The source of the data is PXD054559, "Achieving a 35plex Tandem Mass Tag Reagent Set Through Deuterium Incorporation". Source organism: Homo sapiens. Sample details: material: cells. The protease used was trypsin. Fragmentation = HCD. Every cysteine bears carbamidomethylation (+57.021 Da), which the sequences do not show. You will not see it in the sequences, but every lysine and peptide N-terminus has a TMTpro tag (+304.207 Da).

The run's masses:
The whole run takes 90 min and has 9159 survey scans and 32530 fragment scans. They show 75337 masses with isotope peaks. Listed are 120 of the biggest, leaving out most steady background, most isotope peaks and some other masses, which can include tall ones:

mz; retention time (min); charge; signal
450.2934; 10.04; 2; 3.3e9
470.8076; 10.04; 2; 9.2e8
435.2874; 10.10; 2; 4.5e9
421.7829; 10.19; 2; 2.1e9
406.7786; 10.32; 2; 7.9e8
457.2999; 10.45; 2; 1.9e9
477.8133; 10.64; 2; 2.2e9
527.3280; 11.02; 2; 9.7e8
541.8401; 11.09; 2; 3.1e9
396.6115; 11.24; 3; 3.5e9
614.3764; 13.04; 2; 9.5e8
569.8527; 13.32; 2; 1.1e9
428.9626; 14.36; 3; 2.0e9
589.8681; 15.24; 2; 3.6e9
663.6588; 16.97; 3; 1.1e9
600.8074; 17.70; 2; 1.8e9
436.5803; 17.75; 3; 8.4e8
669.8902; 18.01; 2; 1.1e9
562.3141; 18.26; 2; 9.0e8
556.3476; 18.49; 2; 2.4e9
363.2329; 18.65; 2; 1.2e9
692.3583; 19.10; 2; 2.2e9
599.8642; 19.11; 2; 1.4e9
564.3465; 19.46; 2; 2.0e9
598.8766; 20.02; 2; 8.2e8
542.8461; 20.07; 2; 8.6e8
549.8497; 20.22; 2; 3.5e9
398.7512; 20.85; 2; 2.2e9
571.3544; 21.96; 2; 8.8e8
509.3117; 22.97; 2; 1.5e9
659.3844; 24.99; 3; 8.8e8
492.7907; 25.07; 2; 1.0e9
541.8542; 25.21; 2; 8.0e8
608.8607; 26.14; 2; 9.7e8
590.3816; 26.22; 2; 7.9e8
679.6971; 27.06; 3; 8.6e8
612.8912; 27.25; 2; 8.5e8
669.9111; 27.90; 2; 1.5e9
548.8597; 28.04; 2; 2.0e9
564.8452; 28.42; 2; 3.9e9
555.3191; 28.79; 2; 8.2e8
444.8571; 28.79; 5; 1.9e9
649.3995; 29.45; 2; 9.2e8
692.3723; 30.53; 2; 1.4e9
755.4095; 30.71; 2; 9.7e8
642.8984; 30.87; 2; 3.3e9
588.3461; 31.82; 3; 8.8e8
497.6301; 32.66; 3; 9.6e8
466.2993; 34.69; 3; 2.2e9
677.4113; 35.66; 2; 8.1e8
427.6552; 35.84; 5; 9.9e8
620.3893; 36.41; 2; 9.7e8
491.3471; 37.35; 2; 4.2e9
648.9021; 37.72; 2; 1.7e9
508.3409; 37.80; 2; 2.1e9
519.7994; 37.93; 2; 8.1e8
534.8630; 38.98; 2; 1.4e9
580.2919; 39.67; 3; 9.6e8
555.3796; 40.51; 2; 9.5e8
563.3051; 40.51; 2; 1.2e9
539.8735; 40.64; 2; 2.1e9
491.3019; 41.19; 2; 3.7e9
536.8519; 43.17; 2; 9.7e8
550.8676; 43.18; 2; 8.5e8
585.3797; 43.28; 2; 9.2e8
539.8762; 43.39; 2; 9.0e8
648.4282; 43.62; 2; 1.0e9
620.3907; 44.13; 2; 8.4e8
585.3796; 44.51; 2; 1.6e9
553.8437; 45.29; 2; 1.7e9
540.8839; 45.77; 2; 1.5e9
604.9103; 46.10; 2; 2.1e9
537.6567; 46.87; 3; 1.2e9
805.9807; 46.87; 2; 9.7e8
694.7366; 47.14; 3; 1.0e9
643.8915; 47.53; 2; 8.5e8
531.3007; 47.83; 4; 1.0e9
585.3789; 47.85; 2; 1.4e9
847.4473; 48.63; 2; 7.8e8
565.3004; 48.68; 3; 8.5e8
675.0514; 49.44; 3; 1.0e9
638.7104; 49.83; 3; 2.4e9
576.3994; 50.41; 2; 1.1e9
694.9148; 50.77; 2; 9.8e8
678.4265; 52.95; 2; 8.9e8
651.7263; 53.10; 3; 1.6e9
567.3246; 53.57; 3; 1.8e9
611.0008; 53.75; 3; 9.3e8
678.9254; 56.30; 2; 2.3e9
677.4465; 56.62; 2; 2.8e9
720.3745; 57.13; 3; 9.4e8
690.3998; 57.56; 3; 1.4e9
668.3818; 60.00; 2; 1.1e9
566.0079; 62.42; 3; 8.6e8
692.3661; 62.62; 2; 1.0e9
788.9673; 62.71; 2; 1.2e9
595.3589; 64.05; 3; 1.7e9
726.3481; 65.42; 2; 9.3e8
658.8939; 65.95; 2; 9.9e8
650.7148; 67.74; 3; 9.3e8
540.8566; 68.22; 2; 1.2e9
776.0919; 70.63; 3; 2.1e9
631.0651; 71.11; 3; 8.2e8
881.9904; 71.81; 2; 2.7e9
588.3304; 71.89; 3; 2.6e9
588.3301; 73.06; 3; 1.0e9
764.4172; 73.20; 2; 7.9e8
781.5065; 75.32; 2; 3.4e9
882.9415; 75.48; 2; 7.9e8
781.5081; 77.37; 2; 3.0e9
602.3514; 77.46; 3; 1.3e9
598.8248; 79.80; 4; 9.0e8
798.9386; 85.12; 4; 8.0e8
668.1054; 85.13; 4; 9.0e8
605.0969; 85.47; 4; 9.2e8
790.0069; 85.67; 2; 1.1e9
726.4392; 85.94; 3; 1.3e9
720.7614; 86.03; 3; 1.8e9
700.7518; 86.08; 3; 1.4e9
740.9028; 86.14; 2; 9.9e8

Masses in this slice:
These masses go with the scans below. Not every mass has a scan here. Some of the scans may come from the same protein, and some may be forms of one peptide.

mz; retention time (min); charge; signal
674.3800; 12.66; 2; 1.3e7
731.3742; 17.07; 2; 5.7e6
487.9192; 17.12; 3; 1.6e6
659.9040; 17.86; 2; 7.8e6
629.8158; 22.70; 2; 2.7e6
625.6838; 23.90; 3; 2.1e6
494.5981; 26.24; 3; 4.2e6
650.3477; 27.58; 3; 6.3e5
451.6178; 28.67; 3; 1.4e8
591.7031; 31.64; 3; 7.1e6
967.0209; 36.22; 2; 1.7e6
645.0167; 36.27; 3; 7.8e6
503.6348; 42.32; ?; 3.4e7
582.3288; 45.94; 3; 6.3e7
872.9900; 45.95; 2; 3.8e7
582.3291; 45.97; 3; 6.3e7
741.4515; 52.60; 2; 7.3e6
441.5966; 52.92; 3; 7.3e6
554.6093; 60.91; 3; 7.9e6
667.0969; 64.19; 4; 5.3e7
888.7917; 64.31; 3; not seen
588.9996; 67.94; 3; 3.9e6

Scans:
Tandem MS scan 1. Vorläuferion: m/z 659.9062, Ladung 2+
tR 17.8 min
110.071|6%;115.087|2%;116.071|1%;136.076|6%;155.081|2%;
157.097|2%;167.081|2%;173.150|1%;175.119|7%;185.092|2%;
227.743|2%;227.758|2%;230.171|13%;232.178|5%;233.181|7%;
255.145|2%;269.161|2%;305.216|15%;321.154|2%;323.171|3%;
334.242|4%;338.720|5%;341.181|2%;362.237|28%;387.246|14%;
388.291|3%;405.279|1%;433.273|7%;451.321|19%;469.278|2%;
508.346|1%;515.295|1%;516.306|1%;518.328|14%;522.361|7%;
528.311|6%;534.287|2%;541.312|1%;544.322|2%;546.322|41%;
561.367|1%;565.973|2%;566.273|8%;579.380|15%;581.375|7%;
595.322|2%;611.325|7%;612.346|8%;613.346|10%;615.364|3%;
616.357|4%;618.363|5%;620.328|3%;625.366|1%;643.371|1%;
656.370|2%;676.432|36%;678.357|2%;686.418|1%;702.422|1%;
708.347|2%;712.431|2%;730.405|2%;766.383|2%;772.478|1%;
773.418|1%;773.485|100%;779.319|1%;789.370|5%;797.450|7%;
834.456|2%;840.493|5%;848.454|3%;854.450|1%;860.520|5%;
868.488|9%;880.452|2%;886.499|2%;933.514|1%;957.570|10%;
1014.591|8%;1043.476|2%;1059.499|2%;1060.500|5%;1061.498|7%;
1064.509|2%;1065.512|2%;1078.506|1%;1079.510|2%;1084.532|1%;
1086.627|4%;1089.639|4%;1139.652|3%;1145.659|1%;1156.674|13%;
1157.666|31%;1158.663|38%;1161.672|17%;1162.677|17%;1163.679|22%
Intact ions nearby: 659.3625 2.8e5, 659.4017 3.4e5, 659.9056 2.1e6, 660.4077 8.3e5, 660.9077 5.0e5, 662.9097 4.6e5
Sequences that fit:
  GPSPPGAK (prob. 90%)
Explained peaks: {"y1": 451.321, "y2": 522.361, "y3": 579.380, "y4": 676.432, "y4(2+)": 338.720, "y5": 773.485, "y5(2+)": 387.246, "y6": 860.520, "y7": 957.570, "b1": 362.237, "b3": 546.322, "b4": 643.371, "b6": 797.450, "b7": 868.488, "y3-H2O": 561.367, "b3-H2O": 528.311, "b4-H2O": 625.366, "a1": 334.242, "a3": 518.328, "a7": 840.493, "PG internal": 155.081, "PS-CO internal": 157.097, "PS-H2O internal": 167.081, "PS internal": 185.092, "PPGA internal": 323.171, "whole tag": 305.216}

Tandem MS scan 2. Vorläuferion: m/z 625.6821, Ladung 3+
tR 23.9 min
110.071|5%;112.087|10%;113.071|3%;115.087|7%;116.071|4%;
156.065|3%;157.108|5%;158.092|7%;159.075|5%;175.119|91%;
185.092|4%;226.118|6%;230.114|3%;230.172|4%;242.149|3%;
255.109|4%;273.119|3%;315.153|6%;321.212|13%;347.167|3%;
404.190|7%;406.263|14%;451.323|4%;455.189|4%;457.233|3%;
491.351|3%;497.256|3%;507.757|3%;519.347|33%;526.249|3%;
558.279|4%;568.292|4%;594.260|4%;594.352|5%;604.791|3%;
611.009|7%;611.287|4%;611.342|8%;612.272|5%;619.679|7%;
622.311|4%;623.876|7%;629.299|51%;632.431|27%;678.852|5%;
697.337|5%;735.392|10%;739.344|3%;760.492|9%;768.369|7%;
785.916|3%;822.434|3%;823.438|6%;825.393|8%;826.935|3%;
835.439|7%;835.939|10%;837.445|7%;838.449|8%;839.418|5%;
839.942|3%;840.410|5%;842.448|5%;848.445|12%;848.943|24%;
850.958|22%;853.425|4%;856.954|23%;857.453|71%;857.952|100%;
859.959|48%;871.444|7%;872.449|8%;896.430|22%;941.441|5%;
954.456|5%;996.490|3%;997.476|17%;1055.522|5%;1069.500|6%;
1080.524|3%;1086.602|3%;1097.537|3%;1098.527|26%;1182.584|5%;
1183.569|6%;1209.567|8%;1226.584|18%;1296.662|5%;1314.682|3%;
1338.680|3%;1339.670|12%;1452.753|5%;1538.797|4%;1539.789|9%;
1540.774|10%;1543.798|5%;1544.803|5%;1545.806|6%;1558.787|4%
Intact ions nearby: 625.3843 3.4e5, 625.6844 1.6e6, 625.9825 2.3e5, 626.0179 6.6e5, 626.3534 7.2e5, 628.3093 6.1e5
Sequences that fit:
  TLLQTTGARPQGGDR (prob. 99%)
Explained peaks: {"y1": 175.119, "y3": 347.167, "y4": 404.190, "y6": 629.299, "y6(2+)": 315.153, "y9(2+)": 457.233, "y10(2+)": 507.757, "y11(2+)": 558.279, "y12(2+)": 622.311, "y13(2+)": 678.852, "y14(2+)": 735.392, "b1": 406.263, "b2": 519.347, "b3": 632.431, "b4": 760.492, "b9(2+)": 623.876, "b14(2+)": 850.958, "y1-H2O": 157.108, "y1-NH3": 158.092, "y2-NH3": 273.119, "y6-H2O": 611.287, "y6-NH3": 612.272, "y7-NH3": 768.369, "y8-NH3": 839.418, "y9-NH3": 896.430, "y10-H2O": 996.490, "y10-NH3": 997.476, "y11-H2O": 1097.537, "y11-NH3": 1098.527, "y12-NH3": 1226.584, "y13-H2O": 1338.680, "y13-NH3": 1339.670, "y14-NH3": 1452.753, "b14-NH3(2+)": 842.448, "a2": 491.351, "parent-H2O(3+)": 619.679, "TG internal": 159.075, "PQ internal": 226.118, "QT internal": 230.114, "LQ internal": 242.149, "PQGGD internal": 455.189, "immonium R-NH3": 112.087}

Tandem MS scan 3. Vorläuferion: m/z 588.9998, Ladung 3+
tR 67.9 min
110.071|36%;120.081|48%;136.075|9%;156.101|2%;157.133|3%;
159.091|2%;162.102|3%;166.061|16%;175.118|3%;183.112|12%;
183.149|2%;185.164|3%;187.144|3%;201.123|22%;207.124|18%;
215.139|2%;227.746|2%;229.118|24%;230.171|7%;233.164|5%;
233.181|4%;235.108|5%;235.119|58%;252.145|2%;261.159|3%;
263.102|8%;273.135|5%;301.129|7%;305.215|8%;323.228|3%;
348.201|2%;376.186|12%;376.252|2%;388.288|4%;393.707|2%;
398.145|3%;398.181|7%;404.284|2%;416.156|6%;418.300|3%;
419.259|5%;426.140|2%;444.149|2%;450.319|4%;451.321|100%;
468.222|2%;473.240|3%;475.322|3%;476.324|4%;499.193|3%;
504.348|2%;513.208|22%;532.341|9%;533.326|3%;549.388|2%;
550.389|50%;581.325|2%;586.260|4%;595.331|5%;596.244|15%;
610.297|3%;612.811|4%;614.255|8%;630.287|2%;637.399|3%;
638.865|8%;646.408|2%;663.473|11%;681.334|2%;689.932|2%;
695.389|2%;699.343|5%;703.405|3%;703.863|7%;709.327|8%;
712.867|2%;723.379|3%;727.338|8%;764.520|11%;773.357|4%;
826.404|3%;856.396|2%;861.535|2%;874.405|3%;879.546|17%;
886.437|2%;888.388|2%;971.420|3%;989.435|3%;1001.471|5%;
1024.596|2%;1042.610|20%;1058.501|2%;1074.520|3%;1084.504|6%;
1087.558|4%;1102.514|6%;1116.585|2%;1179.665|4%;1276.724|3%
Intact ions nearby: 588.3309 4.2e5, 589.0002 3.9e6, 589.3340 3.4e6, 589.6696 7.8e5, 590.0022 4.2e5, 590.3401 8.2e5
Sequences that fit: unassigned

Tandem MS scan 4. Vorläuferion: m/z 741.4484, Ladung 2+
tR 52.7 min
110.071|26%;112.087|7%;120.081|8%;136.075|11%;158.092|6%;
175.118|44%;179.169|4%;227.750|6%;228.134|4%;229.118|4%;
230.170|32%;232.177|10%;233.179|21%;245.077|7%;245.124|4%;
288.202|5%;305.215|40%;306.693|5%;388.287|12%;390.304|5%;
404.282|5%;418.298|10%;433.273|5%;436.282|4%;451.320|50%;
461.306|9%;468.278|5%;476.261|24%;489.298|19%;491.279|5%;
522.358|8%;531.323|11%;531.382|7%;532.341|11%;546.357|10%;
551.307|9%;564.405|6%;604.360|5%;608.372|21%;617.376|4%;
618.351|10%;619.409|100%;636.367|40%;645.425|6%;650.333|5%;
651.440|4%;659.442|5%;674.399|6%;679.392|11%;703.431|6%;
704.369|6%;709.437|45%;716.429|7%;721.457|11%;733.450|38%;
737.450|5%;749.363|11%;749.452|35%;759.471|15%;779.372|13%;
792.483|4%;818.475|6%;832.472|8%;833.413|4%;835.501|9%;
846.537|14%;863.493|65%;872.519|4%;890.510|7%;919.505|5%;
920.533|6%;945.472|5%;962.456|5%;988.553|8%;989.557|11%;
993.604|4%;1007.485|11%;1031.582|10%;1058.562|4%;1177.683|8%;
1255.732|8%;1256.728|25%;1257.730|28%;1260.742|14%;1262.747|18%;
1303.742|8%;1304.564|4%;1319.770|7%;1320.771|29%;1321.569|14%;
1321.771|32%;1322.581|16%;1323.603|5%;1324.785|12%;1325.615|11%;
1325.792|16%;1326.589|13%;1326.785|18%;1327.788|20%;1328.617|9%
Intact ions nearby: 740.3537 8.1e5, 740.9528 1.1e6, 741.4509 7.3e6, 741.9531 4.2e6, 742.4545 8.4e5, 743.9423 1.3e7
Sequences that fit:
  PSFLNPAK (prob. 99%)
Explained peaks: {"y1": 451.320, "y2": 522.358, "y3": 619.409, "y4": 733.450, "y5": 846.537, "y6": 993.604, "b2": 489.298, "b3": 636.367, "b4": 749.452, "b5": 863.493, "b7": 1031.582, "y4-NH3": 716.429, "b3-H2O": 618.351, "a2": 461.306, "a3": 608.372, "a4": 721.457, "a5": 835.501, "immonium F": 120.081, "whole tag": 305.215}

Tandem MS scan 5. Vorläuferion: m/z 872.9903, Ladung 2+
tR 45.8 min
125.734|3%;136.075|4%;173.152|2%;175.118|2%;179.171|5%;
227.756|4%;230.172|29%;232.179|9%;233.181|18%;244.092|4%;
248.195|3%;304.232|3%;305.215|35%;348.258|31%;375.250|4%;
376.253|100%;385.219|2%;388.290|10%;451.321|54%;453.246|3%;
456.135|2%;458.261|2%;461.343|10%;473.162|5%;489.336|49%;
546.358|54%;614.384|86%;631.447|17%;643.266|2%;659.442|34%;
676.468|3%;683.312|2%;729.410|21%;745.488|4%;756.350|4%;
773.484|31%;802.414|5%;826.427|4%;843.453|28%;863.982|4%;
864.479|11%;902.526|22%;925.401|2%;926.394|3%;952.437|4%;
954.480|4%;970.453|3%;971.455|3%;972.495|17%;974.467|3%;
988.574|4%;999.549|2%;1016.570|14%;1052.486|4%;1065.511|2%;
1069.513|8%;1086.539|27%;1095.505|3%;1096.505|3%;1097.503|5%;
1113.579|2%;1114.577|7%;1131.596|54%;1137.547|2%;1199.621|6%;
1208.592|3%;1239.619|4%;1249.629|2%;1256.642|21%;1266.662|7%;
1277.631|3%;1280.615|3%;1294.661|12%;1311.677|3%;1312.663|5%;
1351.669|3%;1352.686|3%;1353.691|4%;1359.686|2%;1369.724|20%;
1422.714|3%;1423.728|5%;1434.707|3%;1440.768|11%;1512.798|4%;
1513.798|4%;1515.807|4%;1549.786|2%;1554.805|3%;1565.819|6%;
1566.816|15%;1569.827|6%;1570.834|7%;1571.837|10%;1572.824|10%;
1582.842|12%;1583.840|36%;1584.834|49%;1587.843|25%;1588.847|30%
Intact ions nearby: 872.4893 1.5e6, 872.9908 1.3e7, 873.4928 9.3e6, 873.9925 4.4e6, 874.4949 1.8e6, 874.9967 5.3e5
Sequences that fit:
  ALGLNENDYK (prob. 99%)
Explained peaks: {"y1": 451.321, "y2": 614.384, "y3": 729.410, "y4": 843.453, "y5": 972.495, "y6": 1086.539, "y7": 1199.621, "y8": 1256.642, "y9": 1369.724, "b1": 376.253, "b2": 489.336, "b3": 546.358, "b4": 659.442, "b5": 773.484, "b6": 902.526, "b7": 1016.570, "b8": 1131.596, "b9": 1294.661, "y4-NH3": 826.427, "y5-H2O": 954.480, "y6-NH3": 1069.513, "y8-NH3": 1239.619, "b7-NH3": 999.549, "b8-H2O": 1113.579, "b8-NH3": 1114.577, "b9-NH3": 1277.631, "a1": 348.258, "a2": 461.343, "a4": 631.447, "a5": 745.488, "a7": 988.574, "a9": 1266.662, "parent-H2O(2+)": 863.982, "parent-NH3(2+)": 864.479, "NE internal": 244.092, "NEND internal": 473.162, "immonium Y": 136.075, "whole tag": 305.215}

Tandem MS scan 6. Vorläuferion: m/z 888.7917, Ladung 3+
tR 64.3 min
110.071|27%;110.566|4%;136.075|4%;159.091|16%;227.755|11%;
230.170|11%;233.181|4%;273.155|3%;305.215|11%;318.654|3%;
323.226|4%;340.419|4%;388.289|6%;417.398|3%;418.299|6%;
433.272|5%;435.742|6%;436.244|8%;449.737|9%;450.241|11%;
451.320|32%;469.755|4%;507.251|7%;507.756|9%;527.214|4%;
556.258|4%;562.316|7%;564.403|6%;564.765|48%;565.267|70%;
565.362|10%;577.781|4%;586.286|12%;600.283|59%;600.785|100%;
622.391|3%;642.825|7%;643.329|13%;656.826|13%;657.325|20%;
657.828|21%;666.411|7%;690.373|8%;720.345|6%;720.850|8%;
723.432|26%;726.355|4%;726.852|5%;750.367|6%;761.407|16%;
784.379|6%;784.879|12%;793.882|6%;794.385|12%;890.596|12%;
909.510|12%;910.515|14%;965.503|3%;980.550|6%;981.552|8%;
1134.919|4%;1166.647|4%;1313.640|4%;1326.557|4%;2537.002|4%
Sequences that fit:
  QEQAHDDAIWSVAWGTNK (prob. 99%)
Explained peaks: {"y1": 451.320, "y2": 565.362, "y3": 666.411, "y4": 723.432, "y5": 909.510, "y6": 980.550, "y8": 1166.647, "b1": 433.272, "b2": 562.316, "b3": 690.373, "b4": 761.407, "b5(2+)": 449.737, "b6(2+)": 507.251, "b7(2+)": 564.765, "b8(2+)": 600.283, "b9(2+)": 656.826, "b11-H2O(2+)": 784.379, "immonium H": 110.071, "immonium W": 159.091, "whole tag": 305.215, "b9(2+) M+1": 657.325, "b9(2+) M+2": 657.828, "y5 M+1": 910.515}

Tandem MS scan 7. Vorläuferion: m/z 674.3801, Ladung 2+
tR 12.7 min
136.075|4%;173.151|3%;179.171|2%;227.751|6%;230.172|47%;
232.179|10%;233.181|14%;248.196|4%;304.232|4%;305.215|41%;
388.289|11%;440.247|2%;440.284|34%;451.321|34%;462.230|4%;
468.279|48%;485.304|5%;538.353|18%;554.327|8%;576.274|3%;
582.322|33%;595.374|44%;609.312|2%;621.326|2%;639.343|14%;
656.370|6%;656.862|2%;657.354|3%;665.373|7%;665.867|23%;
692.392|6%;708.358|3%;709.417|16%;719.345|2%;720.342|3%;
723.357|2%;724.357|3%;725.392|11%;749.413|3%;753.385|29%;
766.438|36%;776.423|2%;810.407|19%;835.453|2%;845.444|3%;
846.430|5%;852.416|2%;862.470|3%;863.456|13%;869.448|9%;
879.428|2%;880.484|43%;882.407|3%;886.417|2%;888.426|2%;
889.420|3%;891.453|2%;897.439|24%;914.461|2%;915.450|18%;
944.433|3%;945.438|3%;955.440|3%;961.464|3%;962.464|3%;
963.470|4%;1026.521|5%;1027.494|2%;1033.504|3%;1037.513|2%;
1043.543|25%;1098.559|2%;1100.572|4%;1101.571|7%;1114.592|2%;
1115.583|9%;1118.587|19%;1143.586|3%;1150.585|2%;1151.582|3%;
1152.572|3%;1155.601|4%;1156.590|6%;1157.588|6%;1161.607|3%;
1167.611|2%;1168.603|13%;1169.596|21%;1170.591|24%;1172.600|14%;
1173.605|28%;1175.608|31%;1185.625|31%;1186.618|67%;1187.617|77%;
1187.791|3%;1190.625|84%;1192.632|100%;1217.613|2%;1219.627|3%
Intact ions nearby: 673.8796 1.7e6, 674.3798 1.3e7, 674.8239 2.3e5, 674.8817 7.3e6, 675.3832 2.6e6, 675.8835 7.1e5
Sequences that fit:
  YNGNGSK (prob. 99%)
Explained peaks: {"y1": 451.321, "y2": 538.353, "y3": 595.374, "y4": 709.417, "y5": 766.438, "y6": 880.484, "b1": 468.279, "b2": 582.322, "b3": 639.343, "b4": 753.385, "b5": 810.407, "b6": 897.439, "y4-NH3": 692.392, "y5-NH3": 749.413, "y6-H2O": 862.470, "y6-NH3": 863.456, "b3-H2O": 621.326, "b6-H2O": 879.428, "a1": 440.284, "a2": 554.327, "a4": 725.392, "a6": 869.448, "parent-H2O(2+)": 665.373, "parent-NH3(2+)": 665.867, "immonium Y": 136.075, "whole tag": 305.215}

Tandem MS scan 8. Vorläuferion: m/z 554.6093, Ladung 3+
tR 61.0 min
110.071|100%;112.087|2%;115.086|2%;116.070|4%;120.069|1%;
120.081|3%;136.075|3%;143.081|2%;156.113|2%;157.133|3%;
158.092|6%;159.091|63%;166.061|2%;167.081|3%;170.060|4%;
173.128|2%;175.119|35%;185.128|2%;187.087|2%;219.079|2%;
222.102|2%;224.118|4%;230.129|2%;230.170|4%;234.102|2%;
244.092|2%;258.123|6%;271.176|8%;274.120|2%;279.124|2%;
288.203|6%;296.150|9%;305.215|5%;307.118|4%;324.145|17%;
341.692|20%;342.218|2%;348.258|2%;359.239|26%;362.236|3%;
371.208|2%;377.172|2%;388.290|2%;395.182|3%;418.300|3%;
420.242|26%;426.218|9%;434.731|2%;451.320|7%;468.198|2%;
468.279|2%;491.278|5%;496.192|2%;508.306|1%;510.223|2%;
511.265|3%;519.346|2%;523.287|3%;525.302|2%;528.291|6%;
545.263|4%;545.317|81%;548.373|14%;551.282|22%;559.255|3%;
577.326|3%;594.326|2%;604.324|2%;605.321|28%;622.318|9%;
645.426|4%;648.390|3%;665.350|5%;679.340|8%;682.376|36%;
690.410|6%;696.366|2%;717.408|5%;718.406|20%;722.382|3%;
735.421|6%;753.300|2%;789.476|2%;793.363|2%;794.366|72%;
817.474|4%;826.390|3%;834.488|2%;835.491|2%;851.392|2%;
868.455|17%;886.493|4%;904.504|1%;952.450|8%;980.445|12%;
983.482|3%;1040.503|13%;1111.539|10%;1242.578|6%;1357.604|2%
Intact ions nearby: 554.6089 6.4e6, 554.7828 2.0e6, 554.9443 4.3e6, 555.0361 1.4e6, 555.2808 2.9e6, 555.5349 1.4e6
Sequences that fit:
  DMAGDWHWALR (prob. 99%)
Explained peaks: {"y1": 175.119, "y2": 288.203, "y3": 359.239, "y4": 545.317, "y5": 682.376, "y5(2+)": 341.692, "y6": 868.455, "y6(2+)": 434.731, "y7": 983.482, "y8": 1040.503, "y9": 1111.539, "y10": 1242.578, "b1": 420.242, "b2": 551.282, "b3": 622.318, "b4": 679.340, "b5": 794.366, "b6": 980.445, "b7(2+)": 559.255, "y1-NH3": 158.092, "y2-NH3": 271.176, "y4-NH3": 528.291, "y5-NH3": 665.350, "y6-NH3(2+)": 426.218, "a2": 523.287, "a3": 594.326, "a6": 952.450, "AL-CO internal": 157.133, "AL internal": 185.128, "WA-CO internal": 230.129, "AGD internal": 244.092, "WA internal": 258.123, "WH-CO internal": 296.150, "WH internal": 324.145, "WAL internal": 371.208, "HWA internal": 395.182, "GDWH internal": 496.192, "WHW internal": 510.223, "immonium H": 110.071, "immonium R-NH3": 112.087, "immonium W": 159.091, "whole tag": 305.215}

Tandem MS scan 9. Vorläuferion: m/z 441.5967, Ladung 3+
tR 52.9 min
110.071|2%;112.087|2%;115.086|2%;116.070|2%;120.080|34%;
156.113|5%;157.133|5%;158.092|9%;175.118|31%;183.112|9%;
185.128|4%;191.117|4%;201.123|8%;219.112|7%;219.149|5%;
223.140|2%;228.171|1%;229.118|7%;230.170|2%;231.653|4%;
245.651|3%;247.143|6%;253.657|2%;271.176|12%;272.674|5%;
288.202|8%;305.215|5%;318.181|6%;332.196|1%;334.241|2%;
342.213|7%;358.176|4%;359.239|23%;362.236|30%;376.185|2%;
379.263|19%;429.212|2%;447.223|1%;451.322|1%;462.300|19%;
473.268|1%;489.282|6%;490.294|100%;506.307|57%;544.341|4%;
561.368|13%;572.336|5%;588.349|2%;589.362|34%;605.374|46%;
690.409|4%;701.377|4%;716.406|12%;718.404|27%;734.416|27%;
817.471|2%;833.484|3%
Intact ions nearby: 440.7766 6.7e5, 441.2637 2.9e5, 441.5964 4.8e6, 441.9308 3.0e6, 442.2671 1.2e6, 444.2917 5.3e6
Sequences that fit:
  GQVEVFALR (prob. 99%)
Explained peaks: {"y1": 175.118, "y2": 288.202, "y3": 359.239, "y4": 506.307, "y4(2+)": 253.657, "y5": 605.374, "y6": 734.416, "y7": 833.484, "b1": 362.236, "b2": 490.294, "b3": 589.362, "b4": 718.404, "b5": 817.471, "y1-NH3": 158.092, "y2-NH3": 271.176, "y3-NH3": 342.213, "y4-NH3": 489.282, "y5-NH3": 588.349, "y6-H2O": 716.406, "b2-NH3": 473.268, "b3-NH3": 572.336, "b4-NH3": 701.377, "a1": 334.241, "a2": 462.300, "a3": 561.368, "a4": 690.409, "AL-CO internal": 157.133, "AL internal": 185.128, "FA-CO internal": 191.117, "VE-CO internal": 201.123, "FA internal": 219.112, "VF-CO internal": 219.149, "VE internal": 229.118, "VF internal": 247.143, "VFA internal": 318.181, "FAL internal": 332.196, "EVF-H2O internal": 358.176, "EVF internal": 376.185, "EVFA internal": 447.223, "immonium R-NH3": 112.087, "immonium F": 120.080, "whole tag": 305.215}

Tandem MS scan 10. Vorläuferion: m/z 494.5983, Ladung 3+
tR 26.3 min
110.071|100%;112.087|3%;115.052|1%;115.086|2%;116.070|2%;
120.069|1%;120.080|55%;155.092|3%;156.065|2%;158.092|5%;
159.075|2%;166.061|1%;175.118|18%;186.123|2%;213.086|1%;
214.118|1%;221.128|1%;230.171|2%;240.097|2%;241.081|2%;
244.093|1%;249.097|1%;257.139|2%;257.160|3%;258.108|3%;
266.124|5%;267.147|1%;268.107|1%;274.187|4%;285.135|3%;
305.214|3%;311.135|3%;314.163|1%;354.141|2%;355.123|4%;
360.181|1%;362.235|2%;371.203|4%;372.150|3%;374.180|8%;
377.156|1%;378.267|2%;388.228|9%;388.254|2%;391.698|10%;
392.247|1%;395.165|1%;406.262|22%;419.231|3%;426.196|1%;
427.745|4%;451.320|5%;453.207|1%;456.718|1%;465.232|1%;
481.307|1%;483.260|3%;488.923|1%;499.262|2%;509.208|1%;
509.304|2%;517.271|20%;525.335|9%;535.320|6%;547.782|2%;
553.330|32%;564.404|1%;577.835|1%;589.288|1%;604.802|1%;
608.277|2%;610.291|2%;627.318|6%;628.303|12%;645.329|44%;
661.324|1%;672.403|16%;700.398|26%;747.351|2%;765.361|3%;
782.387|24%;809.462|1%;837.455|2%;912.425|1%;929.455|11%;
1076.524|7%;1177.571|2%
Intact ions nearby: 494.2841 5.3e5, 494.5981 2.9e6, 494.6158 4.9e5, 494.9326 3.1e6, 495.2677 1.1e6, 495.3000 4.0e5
Sequences that fit:
  TFFHQENVR (prob. 99%)
Explained peaks: {"y1": 175.118, "y2": 274.187, "y3": 388.228, "y4": 517.271, "y5": 645.329, "y6": 782.387, "y6(2+)": 391.698, "y7": 929.455, "y7(2+)": 465.232, "y8": 1076.524, "b1": 406.262, "b2": 553.330, "b3": 700.398, "b4": 837.455, "b4(2+)": 419.231, "b5(2+)": 483.260, "b6(2+)": 547.782, "b7(2+)": 604.802, "y1-NH3": 158.092, "y2-NH3": 257.160, "y3-NH3": 371.203, "y4-H2O": 499.262, "y5-H2O": 627.318, "y5-NH3": 628.303, "y5-H2O(2+)": 314.163, "y6-NH3": 765.361, "y7-NH3": 912.425, "y7-NH3(2+)": 456.718, "b2-H2O": 535.320, "a1": 378.267, "a2": 525.335, "a3": 672.403, "a4": 809.462, "parent-NH3(3+)": 488.923, "NV-CO internal": 186.123, "NV internal": 214.118, "QE-H2O internal": 240.097, "EN internal": 244.093, "FH-CO internal": 257.139, "QE internal": 258.108, "HQ internal": 266.124, "FH internal": 285.135, "QEN-H2O internal": 354.141, "QEN internal": 372.150, "HQE-H2O internal": 377.156, "HQE internal": 395.165, "HQEN internal": 509.208, "immonium H": 110.071, "immonium R-NH3": 112.087, "immonium F": 120.080, "whole tag": 305.214}

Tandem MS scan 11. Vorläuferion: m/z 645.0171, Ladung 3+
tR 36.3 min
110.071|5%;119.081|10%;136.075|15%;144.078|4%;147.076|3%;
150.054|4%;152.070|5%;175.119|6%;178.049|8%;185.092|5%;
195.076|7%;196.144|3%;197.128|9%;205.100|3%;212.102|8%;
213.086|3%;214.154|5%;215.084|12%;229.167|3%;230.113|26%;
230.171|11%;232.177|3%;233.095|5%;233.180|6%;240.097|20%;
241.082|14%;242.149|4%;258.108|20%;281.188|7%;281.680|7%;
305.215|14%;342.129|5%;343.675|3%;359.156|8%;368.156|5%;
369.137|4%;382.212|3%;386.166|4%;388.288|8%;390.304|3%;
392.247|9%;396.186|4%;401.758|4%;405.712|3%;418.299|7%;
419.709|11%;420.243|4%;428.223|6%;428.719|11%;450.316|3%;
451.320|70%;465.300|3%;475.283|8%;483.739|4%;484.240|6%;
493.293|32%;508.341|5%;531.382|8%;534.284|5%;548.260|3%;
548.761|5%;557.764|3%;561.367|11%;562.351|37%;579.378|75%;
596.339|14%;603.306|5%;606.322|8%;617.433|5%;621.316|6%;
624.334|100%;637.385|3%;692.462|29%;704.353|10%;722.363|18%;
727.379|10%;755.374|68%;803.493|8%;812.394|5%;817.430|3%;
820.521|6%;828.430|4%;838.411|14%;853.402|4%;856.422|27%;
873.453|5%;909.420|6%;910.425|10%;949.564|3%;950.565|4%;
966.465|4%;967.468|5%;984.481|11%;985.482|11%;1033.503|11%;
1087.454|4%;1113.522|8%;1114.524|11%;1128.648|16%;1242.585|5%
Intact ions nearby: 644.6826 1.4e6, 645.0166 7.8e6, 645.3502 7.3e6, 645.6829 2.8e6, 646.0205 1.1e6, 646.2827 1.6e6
Sequences that fit:
  STMMTQEQIQK (prob. 99%)
Explained peaks: {"y1": 451.320, "y2": 579.378, "y3": 692.462, "y4": 820.521, "y5": 949.564, "y5(2+)": 475.283, "b1": 392.247, "b2": 493.293, "b3": 624.334, "b4": 755.374, "b5": 856.422, "b6": 984.481, "b7": 1113.522, "y2-H2O": 561.367, "y2-NH3": 562.351, "y2-NH3(2+)": 281.680, "y4-NH3": 803.493, "b3-H2O": 606.322, "b5-H2O": 838.411, "b6-H2O": 966.465, "a2": 465.300, "a3": 596.339, "a4": 727.379, "a5": 828.430, "TM-CO internal": 205.100, "TQ-H2O internal": 212.102, "QI-CO internal": 214.154, "TM-H2O internal": 215.084, "TQ internal": 230.113, "TM internal": 233.095, "QE-H2O internal": 240.097, "QI internal": 242.149, "QE internal": 258.108, "TQE internal": 359.156, "QEQ-H2O internal": 368.156, "QEQ internal": 386.166, "whole tag": 305.215, "y5 M+1": 950.565, "b6-H2O M+1": 967.468, "b6 M+1": 985.482}

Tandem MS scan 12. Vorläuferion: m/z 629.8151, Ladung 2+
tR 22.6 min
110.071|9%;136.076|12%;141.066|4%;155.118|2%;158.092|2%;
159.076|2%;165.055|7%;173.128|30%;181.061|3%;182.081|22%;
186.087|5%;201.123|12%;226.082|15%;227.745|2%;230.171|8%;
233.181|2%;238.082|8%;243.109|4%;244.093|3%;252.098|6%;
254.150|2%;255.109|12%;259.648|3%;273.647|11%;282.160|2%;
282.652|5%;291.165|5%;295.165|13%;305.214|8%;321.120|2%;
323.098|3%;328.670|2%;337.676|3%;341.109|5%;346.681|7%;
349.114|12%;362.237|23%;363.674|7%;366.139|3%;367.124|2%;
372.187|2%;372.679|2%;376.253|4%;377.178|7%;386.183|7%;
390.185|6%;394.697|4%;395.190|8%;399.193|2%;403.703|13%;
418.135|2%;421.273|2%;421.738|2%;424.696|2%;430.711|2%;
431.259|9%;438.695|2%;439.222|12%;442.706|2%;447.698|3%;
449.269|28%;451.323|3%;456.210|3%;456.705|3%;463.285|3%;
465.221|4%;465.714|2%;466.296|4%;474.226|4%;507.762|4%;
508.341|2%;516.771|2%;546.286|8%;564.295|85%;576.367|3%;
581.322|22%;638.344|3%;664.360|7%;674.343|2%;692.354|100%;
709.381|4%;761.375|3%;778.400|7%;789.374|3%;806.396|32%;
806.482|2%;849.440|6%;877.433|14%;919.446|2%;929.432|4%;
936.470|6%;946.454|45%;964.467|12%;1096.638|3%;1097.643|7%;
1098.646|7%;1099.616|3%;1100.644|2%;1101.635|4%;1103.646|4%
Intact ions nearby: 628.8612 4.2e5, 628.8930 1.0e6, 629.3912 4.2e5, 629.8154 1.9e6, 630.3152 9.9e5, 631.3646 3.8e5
Sequences that fit:
  GSDQNASLY (prob. 99%)
Explained peaks: {"y1": 182.081, "y2": 295.165, "b1": 362.237, "b2": 449.269, "b3": 564.295, "b4": 692.354, "b5": 806.396, "b6": 877.433, "b7": 964.467, "b2-H2O": 431.259, "b3-H2O": 546.286, "b4-H2O": 674.343, "b5-NH3": 789.374, "b7-H2O": 946.454, "a2": 421.273, "a4": 664.360, "a5": 778.400, "a6": 849.440, "a7": 936.470, "AS-H2O internal": 141.066, "NA-CO internal": 158.092, "AS internal": 159.076, "SL-CO internal": 173.128, "NA internal": 186.087, "SL internal": 201.123, "QN internal": 243.109, "DQ internal": 244.093, "immonium Y": 136.076, "whole tag": 305.214}

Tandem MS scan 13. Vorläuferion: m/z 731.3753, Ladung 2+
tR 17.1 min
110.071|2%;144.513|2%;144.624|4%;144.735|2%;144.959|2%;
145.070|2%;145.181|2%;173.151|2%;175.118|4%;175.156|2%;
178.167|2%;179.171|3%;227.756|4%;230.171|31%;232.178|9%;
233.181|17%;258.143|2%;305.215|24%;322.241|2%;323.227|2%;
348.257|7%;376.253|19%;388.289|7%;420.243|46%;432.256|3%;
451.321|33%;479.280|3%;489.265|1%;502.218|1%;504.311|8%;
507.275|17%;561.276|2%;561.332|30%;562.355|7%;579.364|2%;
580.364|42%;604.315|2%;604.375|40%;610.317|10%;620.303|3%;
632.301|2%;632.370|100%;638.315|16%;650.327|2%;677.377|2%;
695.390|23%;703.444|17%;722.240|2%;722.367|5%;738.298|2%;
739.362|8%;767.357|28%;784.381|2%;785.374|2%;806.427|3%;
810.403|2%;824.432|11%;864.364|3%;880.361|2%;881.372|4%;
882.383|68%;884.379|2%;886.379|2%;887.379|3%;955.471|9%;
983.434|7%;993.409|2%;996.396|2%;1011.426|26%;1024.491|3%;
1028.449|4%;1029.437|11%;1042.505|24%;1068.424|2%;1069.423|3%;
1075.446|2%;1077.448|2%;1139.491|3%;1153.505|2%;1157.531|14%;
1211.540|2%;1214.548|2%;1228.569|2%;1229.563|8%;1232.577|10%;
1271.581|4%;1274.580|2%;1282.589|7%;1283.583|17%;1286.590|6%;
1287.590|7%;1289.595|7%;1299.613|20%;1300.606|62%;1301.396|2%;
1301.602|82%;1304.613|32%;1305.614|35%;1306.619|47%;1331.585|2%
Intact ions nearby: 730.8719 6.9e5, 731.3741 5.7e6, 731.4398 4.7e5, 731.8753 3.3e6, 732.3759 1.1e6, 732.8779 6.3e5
Sequences that fit:
  DSMEDEK (prob. 99%)
Explained peaks: {"y1": 451.321, "y2": 580.364, "y3": 695.390, "y4": 824.432, "y5": 955.471, "y6": 1042.505, "b1": 420.243, "b2": 507.275, "b3": 638.315, "b4": 767.357, "b5": 882.383, "b6": 1011.426, "y2-H2O": 562.355, "y3-H2O": 677.377, "y4-H2O": 806.427, "y6-H2O": 1024.491, "b2-H2O": 489.265, "b3-H2O": 620.303, "b6-H2O": 993.409, "a2": 479.280, "a3": 610.317, "a4": 739.362, "a6": 983.434, "parent-H2O(2+)": 722.367, "whole tag": 305.215}

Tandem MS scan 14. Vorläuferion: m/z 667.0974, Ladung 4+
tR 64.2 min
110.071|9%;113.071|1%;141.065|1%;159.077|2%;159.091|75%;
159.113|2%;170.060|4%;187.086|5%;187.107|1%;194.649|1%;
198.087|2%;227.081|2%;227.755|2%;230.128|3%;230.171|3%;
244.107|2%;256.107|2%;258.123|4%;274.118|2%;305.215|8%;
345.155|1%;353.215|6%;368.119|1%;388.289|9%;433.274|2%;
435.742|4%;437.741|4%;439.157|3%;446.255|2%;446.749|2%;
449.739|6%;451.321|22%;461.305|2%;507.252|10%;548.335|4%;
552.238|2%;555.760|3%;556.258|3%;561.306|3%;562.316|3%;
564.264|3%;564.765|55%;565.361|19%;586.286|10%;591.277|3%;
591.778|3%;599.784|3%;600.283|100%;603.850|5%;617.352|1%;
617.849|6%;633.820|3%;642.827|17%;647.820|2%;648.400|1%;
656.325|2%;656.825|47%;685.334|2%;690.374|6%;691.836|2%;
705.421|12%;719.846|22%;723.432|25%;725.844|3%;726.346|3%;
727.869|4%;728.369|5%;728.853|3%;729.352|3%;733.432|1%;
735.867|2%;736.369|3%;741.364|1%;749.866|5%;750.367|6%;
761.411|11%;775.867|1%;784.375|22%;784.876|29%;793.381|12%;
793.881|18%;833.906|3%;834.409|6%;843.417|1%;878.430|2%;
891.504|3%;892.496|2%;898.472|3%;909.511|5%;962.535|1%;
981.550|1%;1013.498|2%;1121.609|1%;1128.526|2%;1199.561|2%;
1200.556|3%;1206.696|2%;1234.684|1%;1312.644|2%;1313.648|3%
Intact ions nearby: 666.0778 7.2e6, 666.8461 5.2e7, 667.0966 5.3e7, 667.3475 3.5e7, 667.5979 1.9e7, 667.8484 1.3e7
Sequences that fit:
  QEQAHDDAIWSVAWGTNK via the M+1 peak (prob. 99%)
Explained peaks: {"y1": 451.321, "y2": 565.361, "y4": 723.432, "y5": 909.511, "b1": 433.274, "b2": 562.316, "b3": 690.374, "b4": 761.411, "b5": 898.472, "b5(2+)": 449.739, "b6": 1013.498, "b6(2+)": 507.252, "b7": 1128.526, "b7(2+)": 564.765, "b8": 1199.561, "b8(2+)": 600.283, "b9": 1312.644, "b9(2+)": 656.825, "b10(2+)": 749.866, "b11(2+)": 793.381, "b13(2+)": 878.430, "y2-NH3": 548.335, "y3-H2O": 648.400, "y4-H2O": 705.421, "y4-H2O(2+)": 353.215, "y5-H2O": 891.504, "y5-H2O(2+)": 446.255, "y5-NH3(2+)": 446.749, "y6-H2O": 962.535, "b7-H2O(2+)": 555.760, "b7-NH3(2+)": 556.258, "b8-H2O(2+)": 591.277, "b9-H2O(2+)": 647.820, "b11-H2O(2+)": 784.375, "b11-NH3(2+)": 784.876, "b12-H2O(2+)": 833.906, "b12-NH3(2+)": 834.409, "GT-H2O internal": 141.065, "GT internal": 159.077, "SV-CO internal": 159.113, "SV internal": 187.107, "AW-CO internal": 230.128, "WG internal": 244.107, "WS-H2O internal": 256.107, "AW internal": 258.123, "WS internal": 274.118, "WGT internal": 345.155, "HDD internal": 368.119, "AHDD internal": 439.157, "immonium H": 110.071, "immonium W": 159.091, "whole tag": 305.215, "b8-H2O(2+) M+1": 591.778, "b10(2+) M+1": 750.367, "b11(2+) M+1": 793.881, "b8 M+1": 1200.556, "b9 M+1": 1313.648}

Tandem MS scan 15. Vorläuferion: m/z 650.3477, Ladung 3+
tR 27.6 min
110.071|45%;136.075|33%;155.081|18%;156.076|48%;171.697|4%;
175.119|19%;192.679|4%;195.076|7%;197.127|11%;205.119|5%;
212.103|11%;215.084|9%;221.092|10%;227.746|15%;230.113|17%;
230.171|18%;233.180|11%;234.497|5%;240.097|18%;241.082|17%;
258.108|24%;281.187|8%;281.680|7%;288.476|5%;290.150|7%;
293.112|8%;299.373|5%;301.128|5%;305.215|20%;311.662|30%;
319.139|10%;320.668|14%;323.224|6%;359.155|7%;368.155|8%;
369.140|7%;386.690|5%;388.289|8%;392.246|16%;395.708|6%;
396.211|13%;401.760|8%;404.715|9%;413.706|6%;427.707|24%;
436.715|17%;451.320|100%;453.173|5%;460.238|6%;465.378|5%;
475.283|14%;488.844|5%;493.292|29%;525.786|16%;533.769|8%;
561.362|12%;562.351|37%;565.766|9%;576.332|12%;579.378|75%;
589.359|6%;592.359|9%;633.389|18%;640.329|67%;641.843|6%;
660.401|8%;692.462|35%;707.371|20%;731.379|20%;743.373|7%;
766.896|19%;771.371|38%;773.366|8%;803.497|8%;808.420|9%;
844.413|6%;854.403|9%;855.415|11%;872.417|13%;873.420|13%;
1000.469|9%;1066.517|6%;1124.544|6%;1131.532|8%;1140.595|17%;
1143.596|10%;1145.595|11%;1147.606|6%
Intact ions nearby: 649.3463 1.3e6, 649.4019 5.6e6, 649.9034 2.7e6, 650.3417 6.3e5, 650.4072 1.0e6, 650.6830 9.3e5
Relative to scan 11, the neutral mass is about 15.99 Da heavier. Recurring here: that scan's b1, b2, y1, y2, y3 and y5(2+). Shifted by that mass: scan 11's b3 to 640.329, b4 to 771.371, b5 to 872.417, b6 to 1000.469.
Sequences that fit:
  STM[+15.9949]MTQEQIQK (prob. 99%)
Explained peaks: {"y1": 451.320, "y2": 579.378, "y3": 692.462, "y5(2+)": 475.283, "b1": 392.246, "b2": 493.292, "b3": 640.329, "b4": 771.371, "b5": 872.417, "b6": 1000.469, "y2-NH3": 562.351, "y2-NH3(2+)": 281.680, "y4-NH3": 803.497, "b3-CH4SO": 576.332, "b4-CH4SO": 707.371, "b5-CH4SO": 808.420, "b5-H2O": 854.403, "a4": 743.373, "TQE internal": 359.155, "whole tag": 305.215, "b5 M+1": 873.420}

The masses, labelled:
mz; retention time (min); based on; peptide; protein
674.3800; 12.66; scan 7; YNGNGSK; SKIC8
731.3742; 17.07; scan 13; DSMEDEK; DDHD1
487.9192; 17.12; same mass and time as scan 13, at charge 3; DSMEDEK; DDHD1
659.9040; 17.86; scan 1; GPSPPGAK; WRNIP1
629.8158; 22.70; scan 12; GSDQNASLY; WRNIP1
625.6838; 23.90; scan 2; TLLQTTGARPQGGDR; DDHD1
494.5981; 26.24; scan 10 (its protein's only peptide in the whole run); TFFHQENVR; LSG1 (rests on one peptide)
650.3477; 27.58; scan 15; STM[+15.9949]MTQEQIQK; MYO6
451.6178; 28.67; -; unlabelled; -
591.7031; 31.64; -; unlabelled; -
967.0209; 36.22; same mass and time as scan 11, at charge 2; STMMTQEQIQK; MYO6
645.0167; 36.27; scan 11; STMMTQEQIQK; MYO6
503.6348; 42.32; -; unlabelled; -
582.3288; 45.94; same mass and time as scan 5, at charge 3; ALGLNENDYK; MYO6
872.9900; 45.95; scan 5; ALGLNENDYK; MYO6
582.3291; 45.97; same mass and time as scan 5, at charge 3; ALGLNENDYK; MYO6
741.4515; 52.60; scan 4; PSFLNPAK; DDHD1
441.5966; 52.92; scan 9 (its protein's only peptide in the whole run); GQVEVFALR; GRWD1 (rests on one peptide)
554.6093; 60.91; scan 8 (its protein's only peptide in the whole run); DMAGDWHWALR; SPNS1 (rests on one peptide)
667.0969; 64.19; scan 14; QEQAHDDAIWSVAWGTNK via the M+1 peak; SKIC8
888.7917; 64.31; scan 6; QEQAHDDAIWSVAWGTNK; SKIC8
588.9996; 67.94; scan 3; unlabelled; -

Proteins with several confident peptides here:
- Scans 1 and 12: 2 peptides of ATPase WRNIP1 (WRNIP1, Q96S55). These scans cover residues 63-70 and 512-520 of its 665 residues.
- Scans 2, 4 and 13: 3 peptides of Phospholipase DDHD1 (DDHD1, Q8NEL9). These scans cover residues 196-210, 700-707 and 779-785 of its 900 residues.
- Scans 5, 11 and 15: 2 peptides of Unconventional myosin-VI (MYO6, Q9UM54). These scans cover residues 741-750 and 887-897 of its 1294 residues.
- Scans 6, 7 and 14: 2 peptides of Superkiller complex protein 8 (SKIC8, Q9GZS3). These scans cover residues 11-28 and 282-288 of its 305 residues.